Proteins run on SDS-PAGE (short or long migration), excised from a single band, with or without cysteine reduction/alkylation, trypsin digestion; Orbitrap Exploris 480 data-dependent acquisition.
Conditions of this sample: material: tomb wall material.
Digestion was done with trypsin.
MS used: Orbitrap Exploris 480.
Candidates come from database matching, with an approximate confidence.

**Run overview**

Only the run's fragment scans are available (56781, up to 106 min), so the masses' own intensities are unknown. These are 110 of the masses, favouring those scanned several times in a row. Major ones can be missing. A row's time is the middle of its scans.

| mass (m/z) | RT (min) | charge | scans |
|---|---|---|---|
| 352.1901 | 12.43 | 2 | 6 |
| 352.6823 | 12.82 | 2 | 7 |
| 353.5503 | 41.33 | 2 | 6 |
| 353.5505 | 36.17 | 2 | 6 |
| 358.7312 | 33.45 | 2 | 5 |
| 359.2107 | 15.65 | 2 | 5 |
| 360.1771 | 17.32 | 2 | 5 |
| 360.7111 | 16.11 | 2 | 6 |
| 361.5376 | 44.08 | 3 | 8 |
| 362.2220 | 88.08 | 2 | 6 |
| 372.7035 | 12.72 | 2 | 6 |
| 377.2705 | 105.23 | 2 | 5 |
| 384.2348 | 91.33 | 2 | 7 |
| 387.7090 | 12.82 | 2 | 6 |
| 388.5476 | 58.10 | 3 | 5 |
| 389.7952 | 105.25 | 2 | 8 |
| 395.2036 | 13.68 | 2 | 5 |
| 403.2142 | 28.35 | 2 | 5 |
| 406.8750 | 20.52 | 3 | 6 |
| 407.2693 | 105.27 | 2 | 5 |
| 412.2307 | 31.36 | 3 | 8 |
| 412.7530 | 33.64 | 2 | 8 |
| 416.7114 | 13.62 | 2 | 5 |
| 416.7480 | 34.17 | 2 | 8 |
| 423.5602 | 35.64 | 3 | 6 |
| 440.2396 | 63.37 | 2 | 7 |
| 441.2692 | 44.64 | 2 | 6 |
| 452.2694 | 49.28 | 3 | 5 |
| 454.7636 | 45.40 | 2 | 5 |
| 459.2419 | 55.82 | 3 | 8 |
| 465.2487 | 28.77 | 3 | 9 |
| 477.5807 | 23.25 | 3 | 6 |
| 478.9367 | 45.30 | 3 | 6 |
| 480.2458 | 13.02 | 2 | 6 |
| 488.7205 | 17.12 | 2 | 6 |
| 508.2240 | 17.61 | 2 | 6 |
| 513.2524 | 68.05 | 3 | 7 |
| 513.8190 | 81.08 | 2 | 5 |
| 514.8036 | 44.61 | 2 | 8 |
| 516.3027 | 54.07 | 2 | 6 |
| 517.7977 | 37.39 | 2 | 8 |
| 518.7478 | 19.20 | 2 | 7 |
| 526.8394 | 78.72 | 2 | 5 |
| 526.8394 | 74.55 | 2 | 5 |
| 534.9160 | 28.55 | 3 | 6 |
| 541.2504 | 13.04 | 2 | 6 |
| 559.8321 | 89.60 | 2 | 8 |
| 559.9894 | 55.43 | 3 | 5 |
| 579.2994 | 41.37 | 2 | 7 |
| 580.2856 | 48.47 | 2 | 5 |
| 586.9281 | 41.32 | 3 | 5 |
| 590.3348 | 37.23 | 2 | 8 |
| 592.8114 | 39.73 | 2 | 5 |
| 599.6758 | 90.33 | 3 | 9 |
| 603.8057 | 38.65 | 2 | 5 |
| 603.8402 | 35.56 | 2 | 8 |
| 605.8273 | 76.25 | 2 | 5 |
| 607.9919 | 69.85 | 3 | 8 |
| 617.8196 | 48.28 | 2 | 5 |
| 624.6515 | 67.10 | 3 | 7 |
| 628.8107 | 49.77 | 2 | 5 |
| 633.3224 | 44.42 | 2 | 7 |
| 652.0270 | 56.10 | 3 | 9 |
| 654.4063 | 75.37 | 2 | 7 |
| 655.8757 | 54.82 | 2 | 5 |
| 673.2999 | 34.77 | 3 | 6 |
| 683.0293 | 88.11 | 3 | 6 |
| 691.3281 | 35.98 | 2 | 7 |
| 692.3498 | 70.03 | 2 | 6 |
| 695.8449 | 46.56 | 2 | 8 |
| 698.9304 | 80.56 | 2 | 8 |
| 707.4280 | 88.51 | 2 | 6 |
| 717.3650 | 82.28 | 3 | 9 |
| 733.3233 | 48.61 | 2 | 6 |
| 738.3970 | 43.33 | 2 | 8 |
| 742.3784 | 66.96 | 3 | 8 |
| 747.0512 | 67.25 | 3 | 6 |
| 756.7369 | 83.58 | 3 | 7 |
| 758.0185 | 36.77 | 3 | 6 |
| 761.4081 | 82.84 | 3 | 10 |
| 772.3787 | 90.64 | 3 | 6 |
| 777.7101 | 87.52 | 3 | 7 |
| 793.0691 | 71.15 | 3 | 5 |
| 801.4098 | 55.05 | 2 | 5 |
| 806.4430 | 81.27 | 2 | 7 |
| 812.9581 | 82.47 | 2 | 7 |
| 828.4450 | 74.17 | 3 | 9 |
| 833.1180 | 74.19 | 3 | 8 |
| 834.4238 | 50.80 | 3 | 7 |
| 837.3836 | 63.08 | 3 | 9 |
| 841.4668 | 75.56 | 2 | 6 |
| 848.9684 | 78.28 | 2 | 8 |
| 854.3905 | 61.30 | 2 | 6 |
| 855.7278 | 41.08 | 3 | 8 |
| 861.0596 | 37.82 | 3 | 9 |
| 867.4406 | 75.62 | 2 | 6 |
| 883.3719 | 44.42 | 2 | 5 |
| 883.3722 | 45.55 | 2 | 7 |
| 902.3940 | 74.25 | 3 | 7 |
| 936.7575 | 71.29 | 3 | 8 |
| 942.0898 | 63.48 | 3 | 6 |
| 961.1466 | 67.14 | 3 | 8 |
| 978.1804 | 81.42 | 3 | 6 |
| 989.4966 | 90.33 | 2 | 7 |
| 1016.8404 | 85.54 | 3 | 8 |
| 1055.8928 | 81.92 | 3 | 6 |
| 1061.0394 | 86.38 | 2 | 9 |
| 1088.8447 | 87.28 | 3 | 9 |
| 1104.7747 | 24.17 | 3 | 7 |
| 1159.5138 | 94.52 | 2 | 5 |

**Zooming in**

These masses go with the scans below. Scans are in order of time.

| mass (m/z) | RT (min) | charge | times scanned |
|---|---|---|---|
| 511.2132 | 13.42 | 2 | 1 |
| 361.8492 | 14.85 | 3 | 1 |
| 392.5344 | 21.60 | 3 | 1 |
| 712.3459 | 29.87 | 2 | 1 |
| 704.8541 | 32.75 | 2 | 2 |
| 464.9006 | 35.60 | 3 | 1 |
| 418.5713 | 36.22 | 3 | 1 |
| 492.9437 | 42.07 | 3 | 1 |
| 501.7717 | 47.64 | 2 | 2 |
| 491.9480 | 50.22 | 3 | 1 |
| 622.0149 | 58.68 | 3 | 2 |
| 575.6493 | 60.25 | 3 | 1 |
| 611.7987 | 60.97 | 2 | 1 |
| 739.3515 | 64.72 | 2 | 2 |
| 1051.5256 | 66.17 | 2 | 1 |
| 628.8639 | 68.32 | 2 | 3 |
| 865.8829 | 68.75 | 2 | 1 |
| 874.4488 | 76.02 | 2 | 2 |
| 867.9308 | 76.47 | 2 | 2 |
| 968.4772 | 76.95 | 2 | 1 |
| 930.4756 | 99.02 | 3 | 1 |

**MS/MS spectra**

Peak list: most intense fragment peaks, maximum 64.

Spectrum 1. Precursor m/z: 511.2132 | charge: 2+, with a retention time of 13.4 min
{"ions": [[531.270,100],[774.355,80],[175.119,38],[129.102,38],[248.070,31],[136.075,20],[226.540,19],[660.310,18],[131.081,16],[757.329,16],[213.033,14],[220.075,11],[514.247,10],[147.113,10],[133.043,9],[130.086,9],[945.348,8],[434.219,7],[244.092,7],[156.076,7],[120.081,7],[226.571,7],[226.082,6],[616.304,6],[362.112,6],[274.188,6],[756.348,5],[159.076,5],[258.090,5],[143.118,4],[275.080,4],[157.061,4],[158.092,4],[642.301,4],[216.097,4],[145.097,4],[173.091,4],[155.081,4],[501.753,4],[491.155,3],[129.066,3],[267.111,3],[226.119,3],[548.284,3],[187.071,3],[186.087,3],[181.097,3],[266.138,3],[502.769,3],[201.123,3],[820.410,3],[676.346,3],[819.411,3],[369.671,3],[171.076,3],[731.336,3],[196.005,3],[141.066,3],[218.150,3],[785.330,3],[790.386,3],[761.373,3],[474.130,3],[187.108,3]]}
Ion assignments: y1 +R at 175.12; y2 +V at 274.19; y3 +C[+57.0215] at 434.22; y4 +P at 531.27; y4^2+ at 266.14; y5 +E at 660.31; y6 +N at 774.36; b2 +SC[+57.0215] at 248.07; b3 +N at 362.11; b4 +E at 491.16; y1-NH3 at 158.09; y4-NH3 at 514.25; y5-H2O at 642.30; y6-H2O at 756.35; y6-NH3 at 757.33; b4-NH3 at 474.13; a2 at 220.08; int. NE-CO at 216.10; int. NE-H2O at 226.08; int. NE at 244.09; int. PC[+57.0215] at 258.09; int. C[+57.0215]N at 275.08; immonium C(cam) at 133.04
Assignment: SC[+57.0215]NEPC[+57.0215]VR, 99%

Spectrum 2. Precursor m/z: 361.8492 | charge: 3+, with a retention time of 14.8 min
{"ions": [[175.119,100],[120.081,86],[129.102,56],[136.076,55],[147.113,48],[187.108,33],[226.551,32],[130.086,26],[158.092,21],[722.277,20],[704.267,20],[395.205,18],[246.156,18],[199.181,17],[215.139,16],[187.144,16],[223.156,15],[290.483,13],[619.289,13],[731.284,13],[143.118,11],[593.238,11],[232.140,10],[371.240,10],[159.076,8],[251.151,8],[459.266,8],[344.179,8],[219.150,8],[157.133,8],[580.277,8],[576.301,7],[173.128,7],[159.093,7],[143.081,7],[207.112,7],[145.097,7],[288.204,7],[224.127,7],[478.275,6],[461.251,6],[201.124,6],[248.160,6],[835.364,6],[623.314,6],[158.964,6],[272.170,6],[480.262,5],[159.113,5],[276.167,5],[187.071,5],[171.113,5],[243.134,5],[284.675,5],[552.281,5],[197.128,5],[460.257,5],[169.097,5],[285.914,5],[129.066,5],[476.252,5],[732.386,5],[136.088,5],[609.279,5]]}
Ion assignments: y1 +R at 175.12; y2 +G at 232.14; y3 +Y at 395.21; y5 +SH at 619.29; y6 +L at 732.39; y7^3+ +H at 290.48; b5 at 552.28; y1-NH3 at 158.09; y8-NH3^2+ at 476.25; a2 at 187.11; immonium Y at 136.08
Assignment: DVHLSHYGR, 98%

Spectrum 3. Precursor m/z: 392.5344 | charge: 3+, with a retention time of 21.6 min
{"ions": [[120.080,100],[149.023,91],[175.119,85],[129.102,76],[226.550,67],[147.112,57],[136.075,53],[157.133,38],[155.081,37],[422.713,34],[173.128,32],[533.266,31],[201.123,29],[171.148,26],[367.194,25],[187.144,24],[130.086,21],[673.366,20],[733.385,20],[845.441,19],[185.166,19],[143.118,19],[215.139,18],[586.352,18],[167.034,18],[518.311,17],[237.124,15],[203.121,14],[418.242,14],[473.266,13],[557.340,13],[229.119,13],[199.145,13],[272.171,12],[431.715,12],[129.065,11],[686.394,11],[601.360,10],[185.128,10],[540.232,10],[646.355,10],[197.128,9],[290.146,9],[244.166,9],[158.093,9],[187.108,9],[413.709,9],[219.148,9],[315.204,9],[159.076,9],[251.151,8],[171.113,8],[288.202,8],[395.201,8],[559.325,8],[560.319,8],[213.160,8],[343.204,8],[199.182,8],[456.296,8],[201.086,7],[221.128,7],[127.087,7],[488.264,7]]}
Ion assignments: y1 +R at 175.12; y2 +D at 290.15; y3 +K at 418.24; y4 +D at 533.27; y5 +L at 646.36; y6 +S at 733.39; y6^2+ at 367.19; y7^2+ +E at 431.72; y8^2+ +L at 488.26; b2 +EA at 201.09; y1-NH3 at 158.09; y7-H2O^2+ at 422.71
Assignment: EALESLDKDR, 99%

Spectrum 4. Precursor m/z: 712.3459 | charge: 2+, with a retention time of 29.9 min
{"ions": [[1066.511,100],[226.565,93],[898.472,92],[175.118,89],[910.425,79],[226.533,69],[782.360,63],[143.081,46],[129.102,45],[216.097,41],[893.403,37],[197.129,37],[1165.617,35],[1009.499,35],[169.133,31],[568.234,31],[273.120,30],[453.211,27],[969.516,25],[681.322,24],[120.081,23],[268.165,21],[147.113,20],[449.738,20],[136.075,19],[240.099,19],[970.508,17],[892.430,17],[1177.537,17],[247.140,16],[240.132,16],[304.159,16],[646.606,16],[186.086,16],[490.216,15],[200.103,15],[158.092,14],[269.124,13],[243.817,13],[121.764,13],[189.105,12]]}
Ion assignments: y1 +R at 175.12; y3 +YD at 453.21; y4 +D at 568.23; y5 +I at 681.32; y6 +T at 782.36; y7 +Q at 910.43; y8 +V at 1009.50; y9 +G at 1066.51; b2 +AA at 143.08; y1-NH3 at 158.09; y2-NH3 at 273.12; y7-H2O at 892.43; y7-NH3 at 893.40; y10-NH3 at 1177.54; int. QG at 186.09; int. SQ at 216.10; immonium Y at 136.08
Assignment: AASQGVQTIDYDR, 99%

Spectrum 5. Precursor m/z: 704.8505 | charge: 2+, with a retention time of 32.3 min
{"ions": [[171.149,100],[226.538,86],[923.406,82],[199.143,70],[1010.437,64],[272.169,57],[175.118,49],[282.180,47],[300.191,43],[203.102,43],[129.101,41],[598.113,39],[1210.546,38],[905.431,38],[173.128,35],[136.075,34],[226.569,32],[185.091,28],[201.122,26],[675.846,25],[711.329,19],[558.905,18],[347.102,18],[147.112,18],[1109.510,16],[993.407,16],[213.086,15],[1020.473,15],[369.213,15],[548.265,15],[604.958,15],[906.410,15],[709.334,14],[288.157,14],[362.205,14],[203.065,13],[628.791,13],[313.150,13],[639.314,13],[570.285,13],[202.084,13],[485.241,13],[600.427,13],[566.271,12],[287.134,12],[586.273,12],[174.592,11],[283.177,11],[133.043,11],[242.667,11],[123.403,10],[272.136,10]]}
Ion assignments: y1 +K at 147.11; y3 +NT at 362.21; y5 +AD at 548.27; y6 +Y at 711.33; y8 +PD at 923.41; y9 +S at 1010.44; y10 +V at 1109.51; y11 +T at 1210.55; b2 +VV at 199.14; b3 +T at 300.19; y1-H2O at 129.10; y9-NH3 at 993.41; b3-H2O at 282.18; a2 at 171.15; int. VT-CO at 173.13; int. SP at 185.09; int. VT at 201.12; int. PD at 213.09; immonium Y at 136.08
Assignment: VVTVSPDYADNTK, 99%

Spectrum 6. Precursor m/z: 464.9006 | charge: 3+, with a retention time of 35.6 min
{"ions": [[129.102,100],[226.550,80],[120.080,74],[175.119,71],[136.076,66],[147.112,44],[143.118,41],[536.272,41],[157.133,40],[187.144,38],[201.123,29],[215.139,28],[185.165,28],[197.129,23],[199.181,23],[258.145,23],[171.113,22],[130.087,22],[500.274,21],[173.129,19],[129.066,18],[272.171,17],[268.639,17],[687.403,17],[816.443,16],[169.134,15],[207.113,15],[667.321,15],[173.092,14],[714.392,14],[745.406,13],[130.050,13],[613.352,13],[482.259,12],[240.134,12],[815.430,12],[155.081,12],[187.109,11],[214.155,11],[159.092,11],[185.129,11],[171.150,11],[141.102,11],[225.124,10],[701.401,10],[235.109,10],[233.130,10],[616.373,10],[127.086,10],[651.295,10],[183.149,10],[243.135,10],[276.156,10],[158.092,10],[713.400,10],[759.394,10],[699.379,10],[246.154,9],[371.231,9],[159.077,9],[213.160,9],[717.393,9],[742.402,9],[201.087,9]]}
Ion assignments: y1 +K at 147.11; y2 +E at 276.16; y4 +PY at 536.27; y4^2+ at 268.64; y5 +D at 651.30; b2 +KE at 258.15; b3 +I at 371.23; b4 +E at 500.27; b5 +L at 613.35; b6 +E at 742.40; y1-H2O at 129.10; y1-NH3 at 130.09; b2-H2O at 240.13; b4-H2O at 482.26; immonium Y at 136.08
Assignment: KEIELEDPYEK, 99%

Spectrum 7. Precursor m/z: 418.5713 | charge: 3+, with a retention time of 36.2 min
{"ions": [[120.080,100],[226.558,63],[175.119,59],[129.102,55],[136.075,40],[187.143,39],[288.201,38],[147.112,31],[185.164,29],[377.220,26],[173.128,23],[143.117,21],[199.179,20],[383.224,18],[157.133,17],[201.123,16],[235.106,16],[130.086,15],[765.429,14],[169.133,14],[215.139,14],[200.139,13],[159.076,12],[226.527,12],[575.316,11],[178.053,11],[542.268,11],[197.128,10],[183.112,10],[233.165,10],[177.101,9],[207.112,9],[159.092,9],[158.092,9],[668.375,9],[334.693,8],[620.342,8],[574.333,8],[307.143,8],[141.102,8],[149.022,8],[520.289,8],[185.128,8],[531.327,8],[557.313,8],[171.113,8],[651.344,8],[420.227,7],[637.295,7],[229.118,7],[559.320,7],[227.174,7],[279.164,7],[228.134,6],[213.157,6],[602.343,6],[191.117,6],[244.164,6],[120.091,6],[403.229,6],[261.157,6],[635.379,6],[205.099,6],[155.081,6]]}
Ion assignments: y1 +R at 175.12; y2 +L at 288.20; y3 +D at 403.23; y4 +K at 531.33; y5 +H at 668.38; y5^2+ at 334.69; y6 +P at 765.43; y6^2+ at 383.22; b2 +IL at 227.17; y1-NH3 at 158.09; y5-NH3 at 651.34; a2 at 199.18; immonium F at 120.08
Assignment: ILDFPHKDLR, 99%

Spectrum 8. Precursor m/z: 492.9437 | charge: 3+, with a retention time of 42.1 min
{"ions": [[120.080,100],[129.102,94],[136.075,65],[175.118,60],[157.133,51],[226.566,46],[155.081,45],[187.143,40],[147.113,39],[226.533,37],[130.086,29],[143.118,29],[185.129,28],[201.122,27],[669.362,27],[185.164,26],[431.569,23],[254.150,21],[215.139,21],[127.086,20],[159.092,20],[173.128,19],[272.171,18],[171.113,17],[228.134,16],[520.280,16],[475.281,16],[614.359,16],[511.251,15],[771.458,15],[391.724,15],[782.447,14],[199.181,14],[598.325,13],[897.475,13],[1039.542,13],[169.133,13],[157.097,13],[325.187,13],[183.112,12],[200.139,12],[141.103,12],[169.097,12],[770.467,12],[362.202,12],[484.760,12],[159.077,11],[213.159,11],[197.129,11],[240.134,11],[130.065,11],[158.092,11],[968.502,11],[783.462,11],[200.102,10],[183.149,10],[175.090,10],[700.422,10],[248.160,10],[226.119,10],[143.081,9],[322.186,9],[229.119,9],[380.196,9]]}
Ion assignments: y1 +K at 147.11; y2 +T at 248.16; y3 +N at 362.20; y4 +I at 475.28; y6 +GH at 669.36; y7 +I at 782.45; y7^2+ at 391.72; y8 +D at 897.48; y9 +A at 968.50; y9^2+ at 484.76; y10 +A at 1039.54; y10^2+ at 520.28; y12^2+ +GV at 598.33; y13^3+ +P at 431.57; b2 +LA at 185.13; y1-H2O at 129.10; y1-NH3 at 130.09; a2 at 157.13; int. APG at 226.12; int. GVA at 228.13; int. PGV at 254.15; int. APGV at 325.19; int. PGVAAD at 511.25
Assignment: LAPGVAADIGHINTK, 99%

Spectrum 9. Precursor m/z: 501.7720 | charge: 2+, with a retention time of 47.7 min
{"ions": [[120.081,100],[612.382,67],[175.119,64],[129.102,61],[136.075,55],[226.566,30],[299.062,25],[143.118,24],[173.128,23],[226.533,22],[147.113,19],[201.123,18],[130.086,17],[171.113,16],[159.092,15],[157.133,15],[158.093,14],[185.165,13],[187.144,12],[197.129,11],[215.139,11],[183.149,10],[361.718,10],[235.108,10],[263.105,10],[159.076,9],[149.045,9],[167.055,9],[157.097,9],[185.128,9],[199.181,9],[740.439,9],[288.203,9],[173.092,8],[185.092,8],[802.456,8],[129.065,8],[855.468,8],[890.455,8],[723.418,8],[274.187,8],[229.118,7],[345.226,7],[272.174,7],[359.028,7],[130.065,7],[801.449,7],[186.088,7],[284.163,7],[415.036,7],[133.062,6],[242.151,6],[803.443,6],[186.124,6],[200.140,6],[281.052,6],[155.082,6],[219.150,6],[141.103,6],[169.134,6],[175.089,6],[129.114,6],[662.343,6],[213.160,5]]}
Ion assignments: y1 +R at 175.12; y2 +L at 288.20; y3 +G at 345.23; y6 +PGL at 612.38; y7 +Q at 740.44; y8 +D at 855.47; b2 +FD at 263.11; y1-NH3 at 158.09; y7-NH3 at 723.42; a2 at 235.11; immonium F at 120.08; immonium R at 129.11
Assignment: FDQPGLGLR, 98%

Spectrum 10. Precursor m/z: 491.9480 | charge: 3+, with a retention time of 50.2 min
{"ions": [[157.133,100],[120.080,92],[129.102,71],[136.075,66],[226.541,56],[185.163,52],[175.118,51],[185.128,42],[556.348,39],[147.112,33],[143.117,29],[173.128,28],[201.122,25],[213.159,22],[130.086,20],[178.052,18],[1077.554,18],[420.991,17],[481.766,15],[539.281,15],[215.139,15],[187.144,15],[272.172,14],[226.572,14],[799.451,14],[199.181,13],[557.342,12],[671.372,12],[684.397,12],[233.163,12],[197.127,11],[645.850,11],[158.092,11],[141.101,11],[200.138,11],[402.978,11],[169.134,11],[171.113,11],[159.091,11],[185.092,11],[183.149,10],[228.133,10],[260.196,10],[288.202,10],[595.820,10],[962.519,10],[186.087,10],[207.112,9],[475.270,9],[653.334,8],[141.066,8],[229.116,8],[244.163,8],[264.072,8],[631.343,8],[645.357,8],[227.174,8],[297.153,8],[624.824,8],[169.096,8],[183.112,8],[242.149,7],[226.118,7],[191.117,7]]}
Ion assignments: y1 +K at 147.11; y2 +L at 260.20; y5 +PQA at 556.35; y6 +D at 671.37; y8 +YK at 962.52; y8^2+ at 481.77; y9 +D at 1077.55; y9^2+ at 539.28; y10^2+ +I at 595.82; y11^2+ +V at 645.36; b2 +AL at 185.13; y1-H2O at 129.10; y1-NH3 at 130.09; a2 at 157.13; int. PQA at 297.15; immonium Y at 136.08
Assignment: ALVIDYKDPQALK, 99%

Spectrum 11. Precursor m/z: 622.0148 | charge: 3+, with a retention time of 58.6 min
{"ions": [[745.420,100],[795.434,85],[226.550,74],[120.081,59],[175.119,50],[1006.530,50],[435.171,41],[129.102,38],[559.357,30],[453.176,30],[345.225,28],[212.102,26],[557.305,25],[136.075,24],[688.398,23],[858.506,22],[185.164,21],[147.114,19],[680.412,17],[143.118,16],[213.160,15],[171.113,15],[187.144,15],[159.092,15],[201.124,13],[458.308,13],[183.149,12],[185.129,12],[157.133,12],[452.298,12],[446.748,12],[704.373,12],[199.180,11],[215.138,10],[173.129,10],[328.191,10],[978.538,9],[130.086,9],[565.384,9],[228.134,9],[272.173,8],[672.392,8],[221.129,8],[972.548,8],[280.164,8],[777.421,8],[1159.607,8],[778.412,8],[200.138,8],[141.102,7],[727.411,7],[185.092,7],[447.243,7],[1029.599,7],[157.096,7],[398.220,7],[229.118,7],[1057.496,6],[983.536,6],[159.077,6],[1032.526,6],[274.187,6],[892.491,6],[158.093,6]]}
Ion assignments: y1 +R at 175.12; y2 +V at 274.19; y3 +A at 345.23; y4 +I at 458.31; y5 +T at 559.36; y6 +E at 688.40; y7 +G at 745.42; y8 +L at 858.51; y9 +N at 972.55; b4 at 452.30; b5 +I at 565.38; b6 +D at 680.41; b7 +D at 795.43; b7^2+ at 398.22; b8 +P at 892.49; b8^2+ at 446.75; b9 +N at 1006.53; y1-NH3 at 158.09; y7-H2O at 727.41; b7-H2O at 777.42; b7-NH3 at 778.41; b11-NH3 at 1159.61; a9 at 978.54; int. LG-CO at 143.12; int. IA-CO at 157.13; int. LG at 171.11; int. IA at 185.13; int. VI-CO at 185.16; int. TI-CO at 187.14; int. NL-CO at 200.14; int. ID-CO at 201.12; int. PN at 212.10; int. VI at 213.16; int. TI at 215.14; int. NL at 228.13; int. ID at 229.12
Assignment: RPVVIDDPNLGETIAVR, 99%

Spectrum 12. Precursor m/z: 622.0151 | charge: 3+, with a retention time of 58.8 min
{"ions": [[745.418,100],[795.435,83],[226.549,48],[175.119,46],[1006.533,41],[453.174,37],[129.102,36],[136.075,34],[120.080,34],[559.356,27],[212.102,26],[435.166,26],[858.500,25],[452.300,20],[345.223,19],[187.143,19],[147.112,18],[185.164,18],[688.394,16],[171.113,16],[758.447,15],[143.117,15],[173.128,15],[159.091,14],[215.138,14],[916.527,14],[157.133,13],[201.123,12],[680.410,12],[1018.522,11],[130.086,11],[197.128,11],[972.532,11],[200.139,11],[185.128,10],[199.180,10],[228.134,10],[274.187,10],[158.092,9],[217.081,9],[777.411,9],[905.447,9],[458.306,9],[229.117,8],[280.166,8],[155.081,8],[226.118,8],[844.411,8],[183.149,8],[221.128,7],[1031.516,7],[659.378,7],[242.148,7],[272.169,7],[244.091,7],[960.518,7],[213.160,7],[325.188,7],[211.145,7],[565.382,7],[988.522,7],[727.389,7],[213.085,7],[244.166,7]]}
The same precursor as scan 11 and at about the same time. Recurring here: that scan's y2, y3, y4, y5, y6, y7, y8 and y9.
Ion assignments: y1 +R at 175.12; y2 +V at 274.19; y3 +A at 345.22; y4 +I at 458.31; y5 +T at 559.36; y6 +E at 688.39; y7 +G at 745.42; y8 +L at 858.50; y9 +N at 972.53; b4 at 452.30; b5 +I at 565.38; b6 +D at 680.41; b7 +D at 795.44; b9 +PN at 1006.53; y1-NH3 at 158.09; b9-H2O at 988.52; int. LG-CO at 143.12; int. IA-CO at 157.13; int. LG at 171.11; int. IA at 185.13; int. VI-CO at 185.16; int. TI-CO at 187.14; int. PV at 197.13; int. NL-CO at 200.14; int. ID-CO at 201.12; int. PN at 212.10; int. DP at 213.09; int. VI at 213.16; int. TI at 215.14; int. NL at 228.13; int. ID at 229.12; int. PNL at 325.19
Assignment: RPVVIDDPNLGETIAVR, 99%

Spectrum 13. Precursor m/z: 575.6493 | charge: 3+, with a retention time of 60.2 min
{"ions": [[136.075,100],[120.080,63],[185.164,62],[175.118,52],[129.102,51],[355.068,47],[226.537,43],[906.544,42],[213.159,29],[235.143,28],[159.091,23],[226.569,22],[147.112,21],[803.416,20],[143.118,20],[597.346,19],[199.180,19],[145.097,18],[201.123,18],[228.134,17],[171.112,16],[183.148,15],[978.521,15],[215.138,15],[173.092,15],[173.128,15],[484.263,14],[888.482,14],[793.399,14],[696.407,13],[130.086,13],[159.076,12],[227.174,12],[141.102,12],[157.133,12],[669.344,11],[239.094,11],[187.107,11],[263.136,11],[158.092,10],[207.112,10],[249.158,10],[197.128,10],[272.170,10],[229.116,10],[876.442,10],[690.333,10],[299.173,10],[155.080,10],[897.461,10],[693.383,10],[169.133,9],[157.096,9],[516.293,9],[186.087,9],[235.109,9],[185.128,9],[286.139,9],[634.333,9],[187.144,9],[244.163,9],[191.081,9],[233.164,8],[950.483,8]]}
Ion assignments: y1 +R at 175.12; y4 +THA at 484.26; y5 +L at 597.35; y5^2+ at 299.17; y6 +V at 696.41; y8 +PL at 906.54; b2 +IV at 213.16; y1-NH3 at 158.09; a2 at 185.16; immonium Y at 136.08
Assignment: IVYVDNDPLVLTHAR, 90%

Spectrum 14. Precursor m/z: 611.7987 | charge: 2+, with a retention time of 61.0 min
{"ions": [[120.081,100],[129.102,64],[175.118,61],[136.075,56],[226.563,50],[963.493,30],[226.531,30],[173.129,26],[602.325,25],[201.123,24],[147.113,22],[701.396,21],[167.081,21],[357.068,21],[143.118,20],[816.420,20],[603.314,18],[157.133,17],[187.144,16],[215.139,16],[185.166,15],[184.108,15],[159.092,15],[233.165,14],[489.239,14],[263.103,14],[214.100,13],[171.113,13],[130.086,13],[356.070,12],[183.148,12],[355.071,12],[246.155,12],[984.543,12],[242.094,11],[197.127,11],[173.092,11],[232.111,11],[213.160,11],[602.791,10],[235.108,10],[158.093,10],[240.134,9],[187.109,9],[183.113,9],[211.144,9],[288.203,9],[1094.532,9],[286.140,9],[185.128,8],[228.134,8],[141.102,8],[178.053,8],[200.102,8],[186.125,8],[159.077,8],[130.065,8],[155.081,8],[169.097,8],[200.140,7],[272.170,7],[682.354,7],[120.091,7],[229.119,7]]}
Ion assignments: y1 +R at 175.12; y2 +A at 246.16; y4 +EN at 489.24; y5 +I at 602.33; y6 +V at 701.40; y7 +D at 816.42; y8 +F at 963.49; y9 +M at 1094.53; y1-NH3 at 158.09; b2-H2O at 242.09; a2 at 232.11; precursor-H2O^2+ at 602.79; immonium F at 120.08
Assignment: QMFDVIENAR, 99%

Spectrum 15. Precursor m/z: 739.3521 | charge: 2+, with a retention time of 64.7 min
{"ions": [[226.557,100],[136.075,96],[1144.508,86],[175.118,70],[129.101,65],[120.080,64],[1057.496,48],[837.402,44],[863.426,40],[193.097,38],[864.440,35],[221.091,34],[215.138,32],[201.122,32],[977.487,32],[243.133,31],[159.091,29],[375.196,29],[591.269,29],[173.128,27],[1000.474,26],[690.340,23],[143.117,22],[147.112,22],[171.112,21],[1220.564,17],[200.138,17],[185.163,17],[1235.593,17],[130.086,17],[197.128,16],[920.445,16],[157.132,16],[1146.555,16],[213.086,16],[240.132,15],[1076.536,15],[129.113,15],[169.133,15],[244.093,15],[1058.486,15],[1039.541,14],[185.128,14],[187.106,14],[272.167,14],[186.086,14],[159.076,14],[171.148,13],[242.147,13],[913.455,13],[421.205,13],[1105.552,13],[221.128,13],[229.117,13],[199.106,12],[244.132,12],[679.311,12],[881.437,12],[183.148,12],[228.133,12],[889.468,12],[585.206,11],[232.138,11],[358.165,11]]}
Ion assignments: y1 +R at 175.12; y3 +AE at 375.20; y5 +TD at 591.27; y6 +V at 690.34; y7 +F at 837.40; y8 +Y at 1000.47; y9 +G at 1057.50; y10 +S at 1144.51; b2 +GY at 221.09; b4 +IS at 421.21; y3-NH3 at 358.17; a2 at 193.10; immonium F at 120.08; immonium R at 129.11; immonium Y at 136.08
Assignment: GYISGYFVTDAER, 99%

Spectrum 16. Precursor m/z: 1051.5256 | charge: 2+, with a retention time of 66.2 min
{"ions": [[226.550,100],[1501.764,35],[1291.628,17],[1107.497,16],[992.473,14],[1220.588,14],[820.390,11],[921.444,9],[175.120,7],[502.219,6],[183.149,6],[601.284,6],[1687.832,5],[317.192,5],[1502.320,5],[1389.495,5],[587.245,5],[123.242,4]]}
Ion assignments: y1 +R at 175.12; y3 +AA at 317.19; y8 at 820.39; y9 +T at 921.44; y10 +A at 992.47; y11 +D at 1107.50; y12 +L at 1220.59; y13 +A at 1291.63; y15 +PI at 1501.76; y17 +GE at 1687.83; b6 at 601.28
Assignment: VVDTGEPIALDATGPAYDAAR, 99%

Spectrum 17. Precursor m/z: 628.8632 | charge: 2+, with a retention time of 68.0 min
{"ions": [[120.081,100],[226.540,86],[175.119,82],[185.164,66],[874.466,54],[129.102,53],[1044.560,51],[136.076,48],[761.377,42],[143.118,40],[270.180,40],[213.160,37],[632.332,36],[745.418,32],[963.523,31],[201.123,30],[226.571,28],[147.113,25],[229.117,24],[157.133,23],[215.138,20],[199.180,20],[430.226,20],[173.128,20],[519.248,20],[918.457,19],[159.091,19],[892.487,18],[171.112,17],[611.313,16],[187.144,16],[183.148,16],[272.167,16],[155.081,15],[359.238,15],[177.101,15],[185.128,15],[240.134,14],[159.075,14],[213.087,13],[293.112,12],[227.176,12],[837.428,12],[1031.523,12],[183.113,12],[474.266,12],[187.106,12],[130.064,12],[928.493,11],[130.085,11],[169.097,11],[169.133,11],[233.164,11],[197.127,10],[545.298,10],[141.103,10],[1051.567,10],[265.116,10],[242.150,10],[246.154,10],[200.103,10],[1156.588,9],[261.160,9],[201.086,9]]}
Ion assignments: y1 +R at 175.12; y2 +A at 246.15; y3 +I at 359.24; y4 +D at 474.27; y5 +A at 545.30; y8 +VTE at 874.47; y10 +GI at 1044.56; b2 +LV at 213.16; b3 +G at 270.18; a2 at 185.16
Assignment: LVGIVTEADIAR, 99%

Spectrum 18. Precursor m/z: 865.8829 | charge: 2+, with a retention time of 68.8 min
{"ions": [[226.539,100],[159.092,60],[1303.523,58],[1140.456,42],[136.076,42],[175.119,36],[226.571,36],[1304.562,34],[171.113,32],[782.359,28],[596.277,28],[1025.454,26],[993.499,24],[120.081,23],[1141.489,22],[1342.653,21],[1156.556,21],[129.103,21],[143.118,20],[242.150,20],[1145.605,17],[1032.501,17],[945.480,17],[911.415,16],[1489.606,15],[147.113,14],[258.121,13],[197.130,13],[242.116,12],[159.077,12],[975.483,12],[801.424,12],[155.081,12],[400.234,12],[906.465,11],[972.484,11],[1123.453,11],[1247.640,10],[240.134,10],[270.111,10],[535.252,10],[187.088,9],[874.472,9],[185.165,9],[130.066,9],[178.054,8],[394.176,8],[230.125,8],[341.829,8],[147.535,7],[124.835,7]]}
Ion assignments: y1 +R at 175.12; y5 at 596.28; y6 +W at 782.36; y7 +E at 911.42; y8 +N at 1025.45; y9 +D at 1140.46; y10 +Y at 1303.52; y11 +W at 1489.61; b2 +VA at 171.11; b3 +A at 242.15; y9-NH3 at 1123.45; a2 at 143.12; int. AW at 258.12; immonium Y at 136.08; immonium W at 159.09
Assignment: VAAWYDNEWGYSNR, 99%

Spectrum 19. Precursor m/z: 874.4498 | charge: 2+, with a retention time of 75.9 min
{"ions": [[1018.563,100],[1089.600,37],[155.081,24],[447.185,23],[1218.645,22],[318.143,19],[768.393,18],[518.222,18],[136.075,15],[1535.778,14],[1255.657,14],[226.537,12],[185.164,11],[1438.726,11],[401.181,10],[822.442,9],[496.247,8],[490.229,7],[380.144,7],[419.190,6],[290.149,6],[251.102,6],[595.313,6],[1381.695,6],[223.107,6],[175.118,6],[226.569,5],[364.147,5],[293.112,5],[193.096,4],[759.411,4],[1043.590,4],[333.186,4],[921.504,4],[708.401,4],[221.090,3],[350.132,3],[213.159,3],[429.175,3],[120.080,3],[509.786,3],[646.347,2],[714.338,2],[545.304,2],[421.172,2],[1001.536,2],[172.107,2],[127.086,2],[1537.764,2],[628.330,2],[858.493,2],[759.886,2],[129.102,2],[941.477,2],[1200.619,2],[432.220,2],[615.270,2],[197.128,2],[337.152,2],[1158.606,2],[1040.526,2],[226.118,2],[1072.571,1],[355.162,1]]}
Ion assignments: y1 +R at 175.12; y4 +GGE[+14.0157] at 432.22; y5 +I at 545.30; y6 +T at 646.35; y8 +VI at 858.49; y10 +GQ at 1043.59; y11 +D at 1158.61; y12 +P at 1255.66; y12^2+ at 628.33; b2 +SY at 251.10; b3 +E at 380.14; a2 at 223.11; immonium Y at 136.08
Assignment: SYELPDGQVITIGGE[+14.0157]R, 40%

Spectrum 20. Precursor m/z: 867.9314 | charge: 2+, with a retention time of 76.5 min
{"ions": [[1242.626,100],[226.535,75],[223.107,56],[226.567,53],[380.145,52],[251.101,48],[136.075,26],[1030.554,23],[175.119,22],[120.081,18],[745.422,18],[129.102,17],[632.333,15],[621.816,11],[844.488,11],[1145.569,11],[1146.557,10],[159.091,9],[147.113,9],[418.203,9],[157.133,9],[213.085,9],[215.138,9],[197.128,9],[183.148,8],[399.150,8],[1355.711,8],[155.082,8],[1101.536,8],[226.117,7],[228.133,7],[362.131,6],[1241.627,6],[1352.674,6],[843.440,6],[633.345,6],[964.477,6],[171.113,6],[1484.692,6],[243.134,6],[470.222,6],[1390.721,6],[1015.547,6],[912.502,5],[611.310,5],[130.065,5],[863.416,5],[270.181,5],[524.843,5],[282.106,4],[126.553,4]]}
Ion assignments: y1 +R at 175.12; y4 +GGE at 418.20; y6 +TI at 632.33; y7 +I at 745.42; y8 +V at 844.49; y10 +GQ[+0.9840] at 1030.55; y11 +D at 1145.57; y12 +P at 1242.63; y12^2+ at 621.82; y13 +L at 1355.71; b2 +SY at 251.10; b3 +E at 380.15; b3-H2O at 362.13; a2 at 223.11; int. IG at 171.11; int. IT-H2O at 197.13; int. PD at 213.09; int. IT at 215.14; int. IGG at 228.13; int. EL at 243.13; int. PDGQ[+0.9840] at 399.15; immonium Y at 136.08
Assignment: SYELPDGQ[+0.9840]VITIGGER, 98%

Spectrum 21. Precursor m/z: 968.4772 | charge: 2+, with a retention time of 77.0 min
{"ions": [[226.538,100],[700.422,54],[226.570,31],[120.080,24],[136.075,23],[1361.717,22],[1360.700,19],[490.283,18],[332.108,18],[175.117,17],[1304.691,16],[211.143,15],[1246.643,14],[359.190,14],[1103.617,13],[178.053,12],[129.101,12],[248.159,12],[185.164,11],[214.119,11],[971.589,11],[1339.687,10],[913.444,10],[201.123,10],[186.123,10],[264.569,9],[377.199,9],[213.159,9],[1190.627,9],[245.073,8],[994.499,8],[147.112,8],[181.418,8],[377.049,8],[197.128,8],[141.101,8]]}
Ion assignments: y1 +K at 147.11; y2 +T at 248.16; y3 +E at 377.20; y4 +I at 490.28; y6 +PI at 700.42; y9 +TGL at 971.59; b2 +LS at 201.12; y1-H2O at 129.10; y3-H2O at 359.19
Assignment: LSDDMGAGSMTGLPIIETK, 90%

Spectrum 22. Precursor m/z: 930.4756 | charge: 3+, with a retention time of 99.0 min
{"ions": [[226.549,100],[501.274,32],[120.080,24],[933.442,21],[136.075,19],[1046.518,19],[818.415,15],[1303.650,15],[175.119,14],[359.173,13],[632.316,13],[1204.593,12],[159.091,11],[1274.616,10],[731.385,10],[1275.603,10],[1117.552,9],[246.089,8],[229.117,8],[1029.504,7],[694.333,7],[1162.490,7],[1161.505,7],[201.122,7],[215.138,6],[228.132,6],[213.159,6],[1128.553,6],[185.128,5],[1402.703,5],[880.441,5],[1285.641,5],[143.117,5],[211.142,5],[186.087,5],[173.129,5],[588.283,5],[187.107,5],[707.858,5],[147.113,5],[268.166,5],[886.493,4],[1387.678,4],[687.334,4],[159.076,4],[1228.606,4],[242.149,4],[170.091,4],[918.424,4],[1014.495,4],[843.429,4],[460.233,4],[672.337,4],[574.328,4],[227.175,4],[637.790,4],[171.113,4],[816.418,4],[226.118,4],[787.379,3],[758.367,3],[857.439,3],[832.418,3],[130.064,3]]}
Ion assignments: y1 +R at 175.12; y4 +PQT at 501.27; y5 +M at 632.32; y6 +V at 731.39; y7 +S at 818.42; y8 +D at 933.44; y9 +L at 1046.52; y10 +A at 1117.55; y11 +S at 1204.59; y12 +V at 1303.65; b2 +NM at 246.09; b3 +I at 359.17; b6 +TGA at 588.28; b8 +AQ at 787.38; b9 +M at 918.42; b12 +DGA at 1161.51; b14 +IL at 1387.68; y9-NH3 at 1029.50; y12-H2O at 1285.64; y22-NH3^2+ at 1128.55; int. GAI at 242.15
Assignment: NMITGAAQMDGAILVVSALDSVMPQTR, 99%

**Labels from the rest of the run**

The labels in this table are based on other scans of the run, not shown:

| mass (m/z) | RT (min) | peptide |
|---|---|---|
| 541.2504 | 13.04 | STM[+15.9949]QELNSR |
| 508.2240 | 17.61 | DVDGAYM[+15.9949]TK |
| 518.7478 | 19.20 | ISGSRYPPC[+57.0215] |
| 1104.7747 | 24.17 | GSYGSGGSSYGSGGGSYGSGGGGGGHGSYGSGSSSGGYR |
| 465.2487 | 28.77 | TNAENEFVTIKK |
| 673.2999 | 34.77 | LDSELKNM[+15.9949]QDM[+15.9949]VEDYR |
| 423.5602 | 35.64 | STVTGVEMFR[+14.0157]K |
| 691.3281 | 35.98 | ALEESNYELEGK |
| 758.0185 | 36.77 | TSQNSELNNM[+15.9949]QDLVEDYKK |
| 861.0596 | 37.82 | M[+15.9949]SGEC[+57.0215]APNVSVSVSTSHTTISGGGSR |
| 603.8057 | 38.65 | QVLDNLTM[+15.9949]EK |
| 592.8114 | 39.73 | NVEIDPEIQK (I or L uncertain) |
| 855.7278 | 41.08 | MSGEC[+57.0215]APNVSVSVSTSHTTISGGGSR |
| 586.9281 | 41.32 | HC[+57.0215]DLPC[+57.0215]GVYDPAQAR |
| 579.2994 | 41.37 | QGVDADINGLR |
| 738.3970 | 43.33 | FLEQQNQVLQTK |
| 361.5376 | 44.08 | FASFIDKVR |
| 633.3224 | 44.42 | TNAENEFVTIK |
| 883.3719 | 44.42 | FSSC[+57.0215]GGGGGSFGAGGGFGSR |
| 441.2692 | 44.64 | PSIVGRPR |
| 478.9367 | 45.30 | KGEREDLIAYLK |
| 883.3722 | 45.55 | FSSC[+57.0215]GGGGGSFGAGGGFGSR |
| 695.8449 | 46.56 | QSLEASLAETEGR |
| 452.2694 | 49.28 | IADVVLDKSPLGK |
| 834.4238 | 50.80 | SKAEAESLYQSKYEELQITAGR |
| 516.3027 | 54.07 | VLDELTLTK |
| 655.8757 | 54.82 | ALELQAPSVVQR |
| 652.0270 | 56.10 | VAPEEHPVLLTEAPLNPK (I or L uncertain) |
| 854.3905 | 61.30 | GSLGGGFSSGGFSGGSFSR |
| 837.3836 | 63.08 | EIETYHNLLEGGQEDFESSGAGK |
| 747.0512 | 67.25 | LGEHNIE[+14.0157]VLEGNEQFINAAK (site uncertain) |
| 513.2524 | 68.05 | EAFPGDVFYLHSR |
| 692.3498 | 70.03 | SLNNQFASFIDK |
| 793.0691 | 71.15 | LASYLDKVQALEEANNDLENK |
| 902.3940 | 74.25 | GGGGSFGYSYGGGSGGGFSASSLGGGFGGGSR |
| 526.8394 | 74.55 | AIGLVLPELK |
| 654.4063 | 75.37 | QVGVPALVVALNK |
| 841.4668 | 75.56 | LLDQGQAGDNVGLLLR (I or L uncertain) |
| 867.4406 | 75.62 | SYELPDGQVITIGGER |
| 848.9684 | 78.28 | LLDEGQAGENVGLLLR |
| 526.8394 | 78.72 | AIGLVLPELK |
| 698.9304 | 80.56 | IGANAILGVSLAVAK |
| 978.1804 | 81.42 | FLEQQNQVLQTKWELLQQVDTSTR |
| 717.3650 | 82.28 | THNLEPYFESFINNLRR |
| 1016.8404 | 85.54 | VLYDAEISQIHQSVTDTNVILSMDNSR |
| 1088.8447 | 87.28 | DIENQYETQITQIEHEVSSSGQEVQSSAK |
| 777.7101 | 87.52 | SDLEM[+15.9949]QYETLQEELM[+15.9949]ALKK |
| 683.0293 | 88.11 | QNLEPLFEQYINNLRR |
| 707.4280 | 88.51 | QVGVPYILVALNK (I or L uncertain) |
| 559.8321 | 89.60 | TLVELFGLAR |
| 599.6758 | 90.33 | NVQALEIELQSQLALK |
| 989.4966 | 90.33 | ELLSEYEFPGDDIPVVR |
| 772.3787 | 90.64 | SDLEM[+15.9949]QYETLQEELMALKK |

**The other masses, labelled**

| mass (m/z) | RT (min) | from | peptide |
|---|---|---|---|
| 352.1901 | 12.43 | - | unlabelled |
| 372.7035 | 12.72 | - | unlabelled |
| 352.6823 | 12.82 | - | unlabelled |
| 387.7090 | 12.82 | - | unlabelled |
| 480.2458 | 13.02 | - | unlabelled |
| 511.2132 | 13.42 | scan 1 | SC[+57.0215]NEPC[+57.0215]VR |
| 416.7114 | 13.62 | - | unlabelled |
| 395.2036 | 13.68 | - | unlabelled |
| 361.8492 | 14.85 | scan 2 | DVHLSHYGR |
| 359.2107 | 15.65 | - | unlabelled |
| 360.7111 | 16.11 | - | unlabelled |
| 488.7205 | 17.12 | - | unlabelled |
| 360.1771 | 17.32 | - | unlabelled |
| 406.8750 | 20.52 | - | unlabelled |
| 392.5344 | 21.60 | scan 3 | EALESLDKDR |
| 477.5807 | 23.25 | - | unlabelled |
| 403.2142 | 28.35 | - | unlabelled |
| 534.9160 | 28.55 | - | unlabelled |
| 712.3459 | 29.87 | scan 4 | AASQGVQTIDYDR |
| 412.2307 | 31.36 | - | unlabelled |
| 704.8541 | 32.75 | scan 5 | VVTVSPDYADNTK |
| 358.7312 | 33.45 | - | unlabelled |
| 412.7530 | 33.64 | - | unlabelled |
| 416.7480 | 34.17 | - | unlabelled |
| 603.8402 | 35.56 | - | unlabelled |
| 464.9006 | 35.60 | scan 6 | KEIELEDPYEK |
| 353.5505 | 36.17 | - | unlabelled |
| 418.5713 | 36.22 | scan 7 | ILDFPHKDLR |
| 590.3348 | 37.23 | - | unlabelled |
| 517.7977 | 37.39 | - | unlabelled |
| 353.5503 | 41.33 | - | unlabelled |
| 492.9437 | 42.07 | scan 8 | LAPGVAADIGHINTK |
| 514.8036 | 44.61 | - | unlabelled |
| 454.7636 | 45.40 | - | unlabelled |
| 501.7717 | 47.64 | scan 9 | FDQPGLGLR |
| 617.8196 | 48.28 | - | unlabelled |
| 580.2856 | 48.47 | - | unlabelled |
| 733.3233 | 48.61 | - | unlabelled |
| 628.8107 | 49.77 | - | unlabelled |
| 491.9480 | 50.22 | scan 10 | ALVIDYKDPQALK |
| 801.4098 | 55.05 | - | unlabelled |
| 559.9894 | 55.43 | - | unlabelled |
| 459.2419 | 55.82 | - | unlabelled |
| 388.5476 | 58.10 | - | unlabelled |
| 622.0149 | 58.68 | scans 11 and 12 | RPVVIDDPNLGETIAVR |
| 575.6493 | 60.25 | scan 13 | IVYVDNDPLVLTHAR |
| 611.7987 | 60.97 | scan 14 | QMFDVIENAR |
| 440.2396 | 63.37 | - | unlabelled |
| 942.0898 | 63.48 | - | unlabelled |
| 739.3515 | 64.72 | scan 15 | GYISGYFVTDAER |
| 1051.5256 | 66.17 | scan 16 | VVDTGEPIALDATGPAYDAAR |
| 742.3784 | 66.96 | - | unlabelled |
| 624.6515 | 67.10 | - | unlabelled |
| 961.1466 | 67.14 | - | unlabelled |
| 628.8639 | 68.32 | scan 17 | LVGIVTEADIAR |
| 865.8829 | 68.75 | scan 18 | VAAWYDNEWGYSNR |
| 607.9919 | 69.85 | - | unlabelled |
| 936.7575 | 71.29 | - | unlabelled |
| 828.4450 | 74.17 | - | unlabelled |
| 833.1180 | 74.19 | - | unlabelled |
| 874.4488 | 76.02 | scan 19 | SYELPDGQVITIGGE[+14.0157]R (only a guess) |
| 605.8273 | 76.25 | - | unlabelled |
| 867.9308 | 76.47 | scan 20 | SYELPDGQ[+0.9840]VITIGGER |
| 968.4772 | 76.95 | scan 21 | LSDDMGAGSMTGLPIIETK |
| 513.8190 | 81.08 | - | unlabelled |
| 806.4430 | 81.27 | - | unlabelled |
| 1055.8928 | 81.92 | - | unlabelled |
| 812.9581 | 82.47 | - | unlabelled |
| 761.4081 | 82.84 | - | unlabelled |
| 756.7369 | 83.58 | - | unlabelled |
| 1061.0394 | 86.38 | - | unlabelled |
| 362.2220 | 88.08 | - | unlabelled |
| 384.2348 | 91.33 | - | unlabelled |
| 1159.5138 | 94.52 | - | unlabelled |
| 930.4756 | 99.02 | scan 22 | NMITGAAQMDGAILVVSALDSVMPQTR |
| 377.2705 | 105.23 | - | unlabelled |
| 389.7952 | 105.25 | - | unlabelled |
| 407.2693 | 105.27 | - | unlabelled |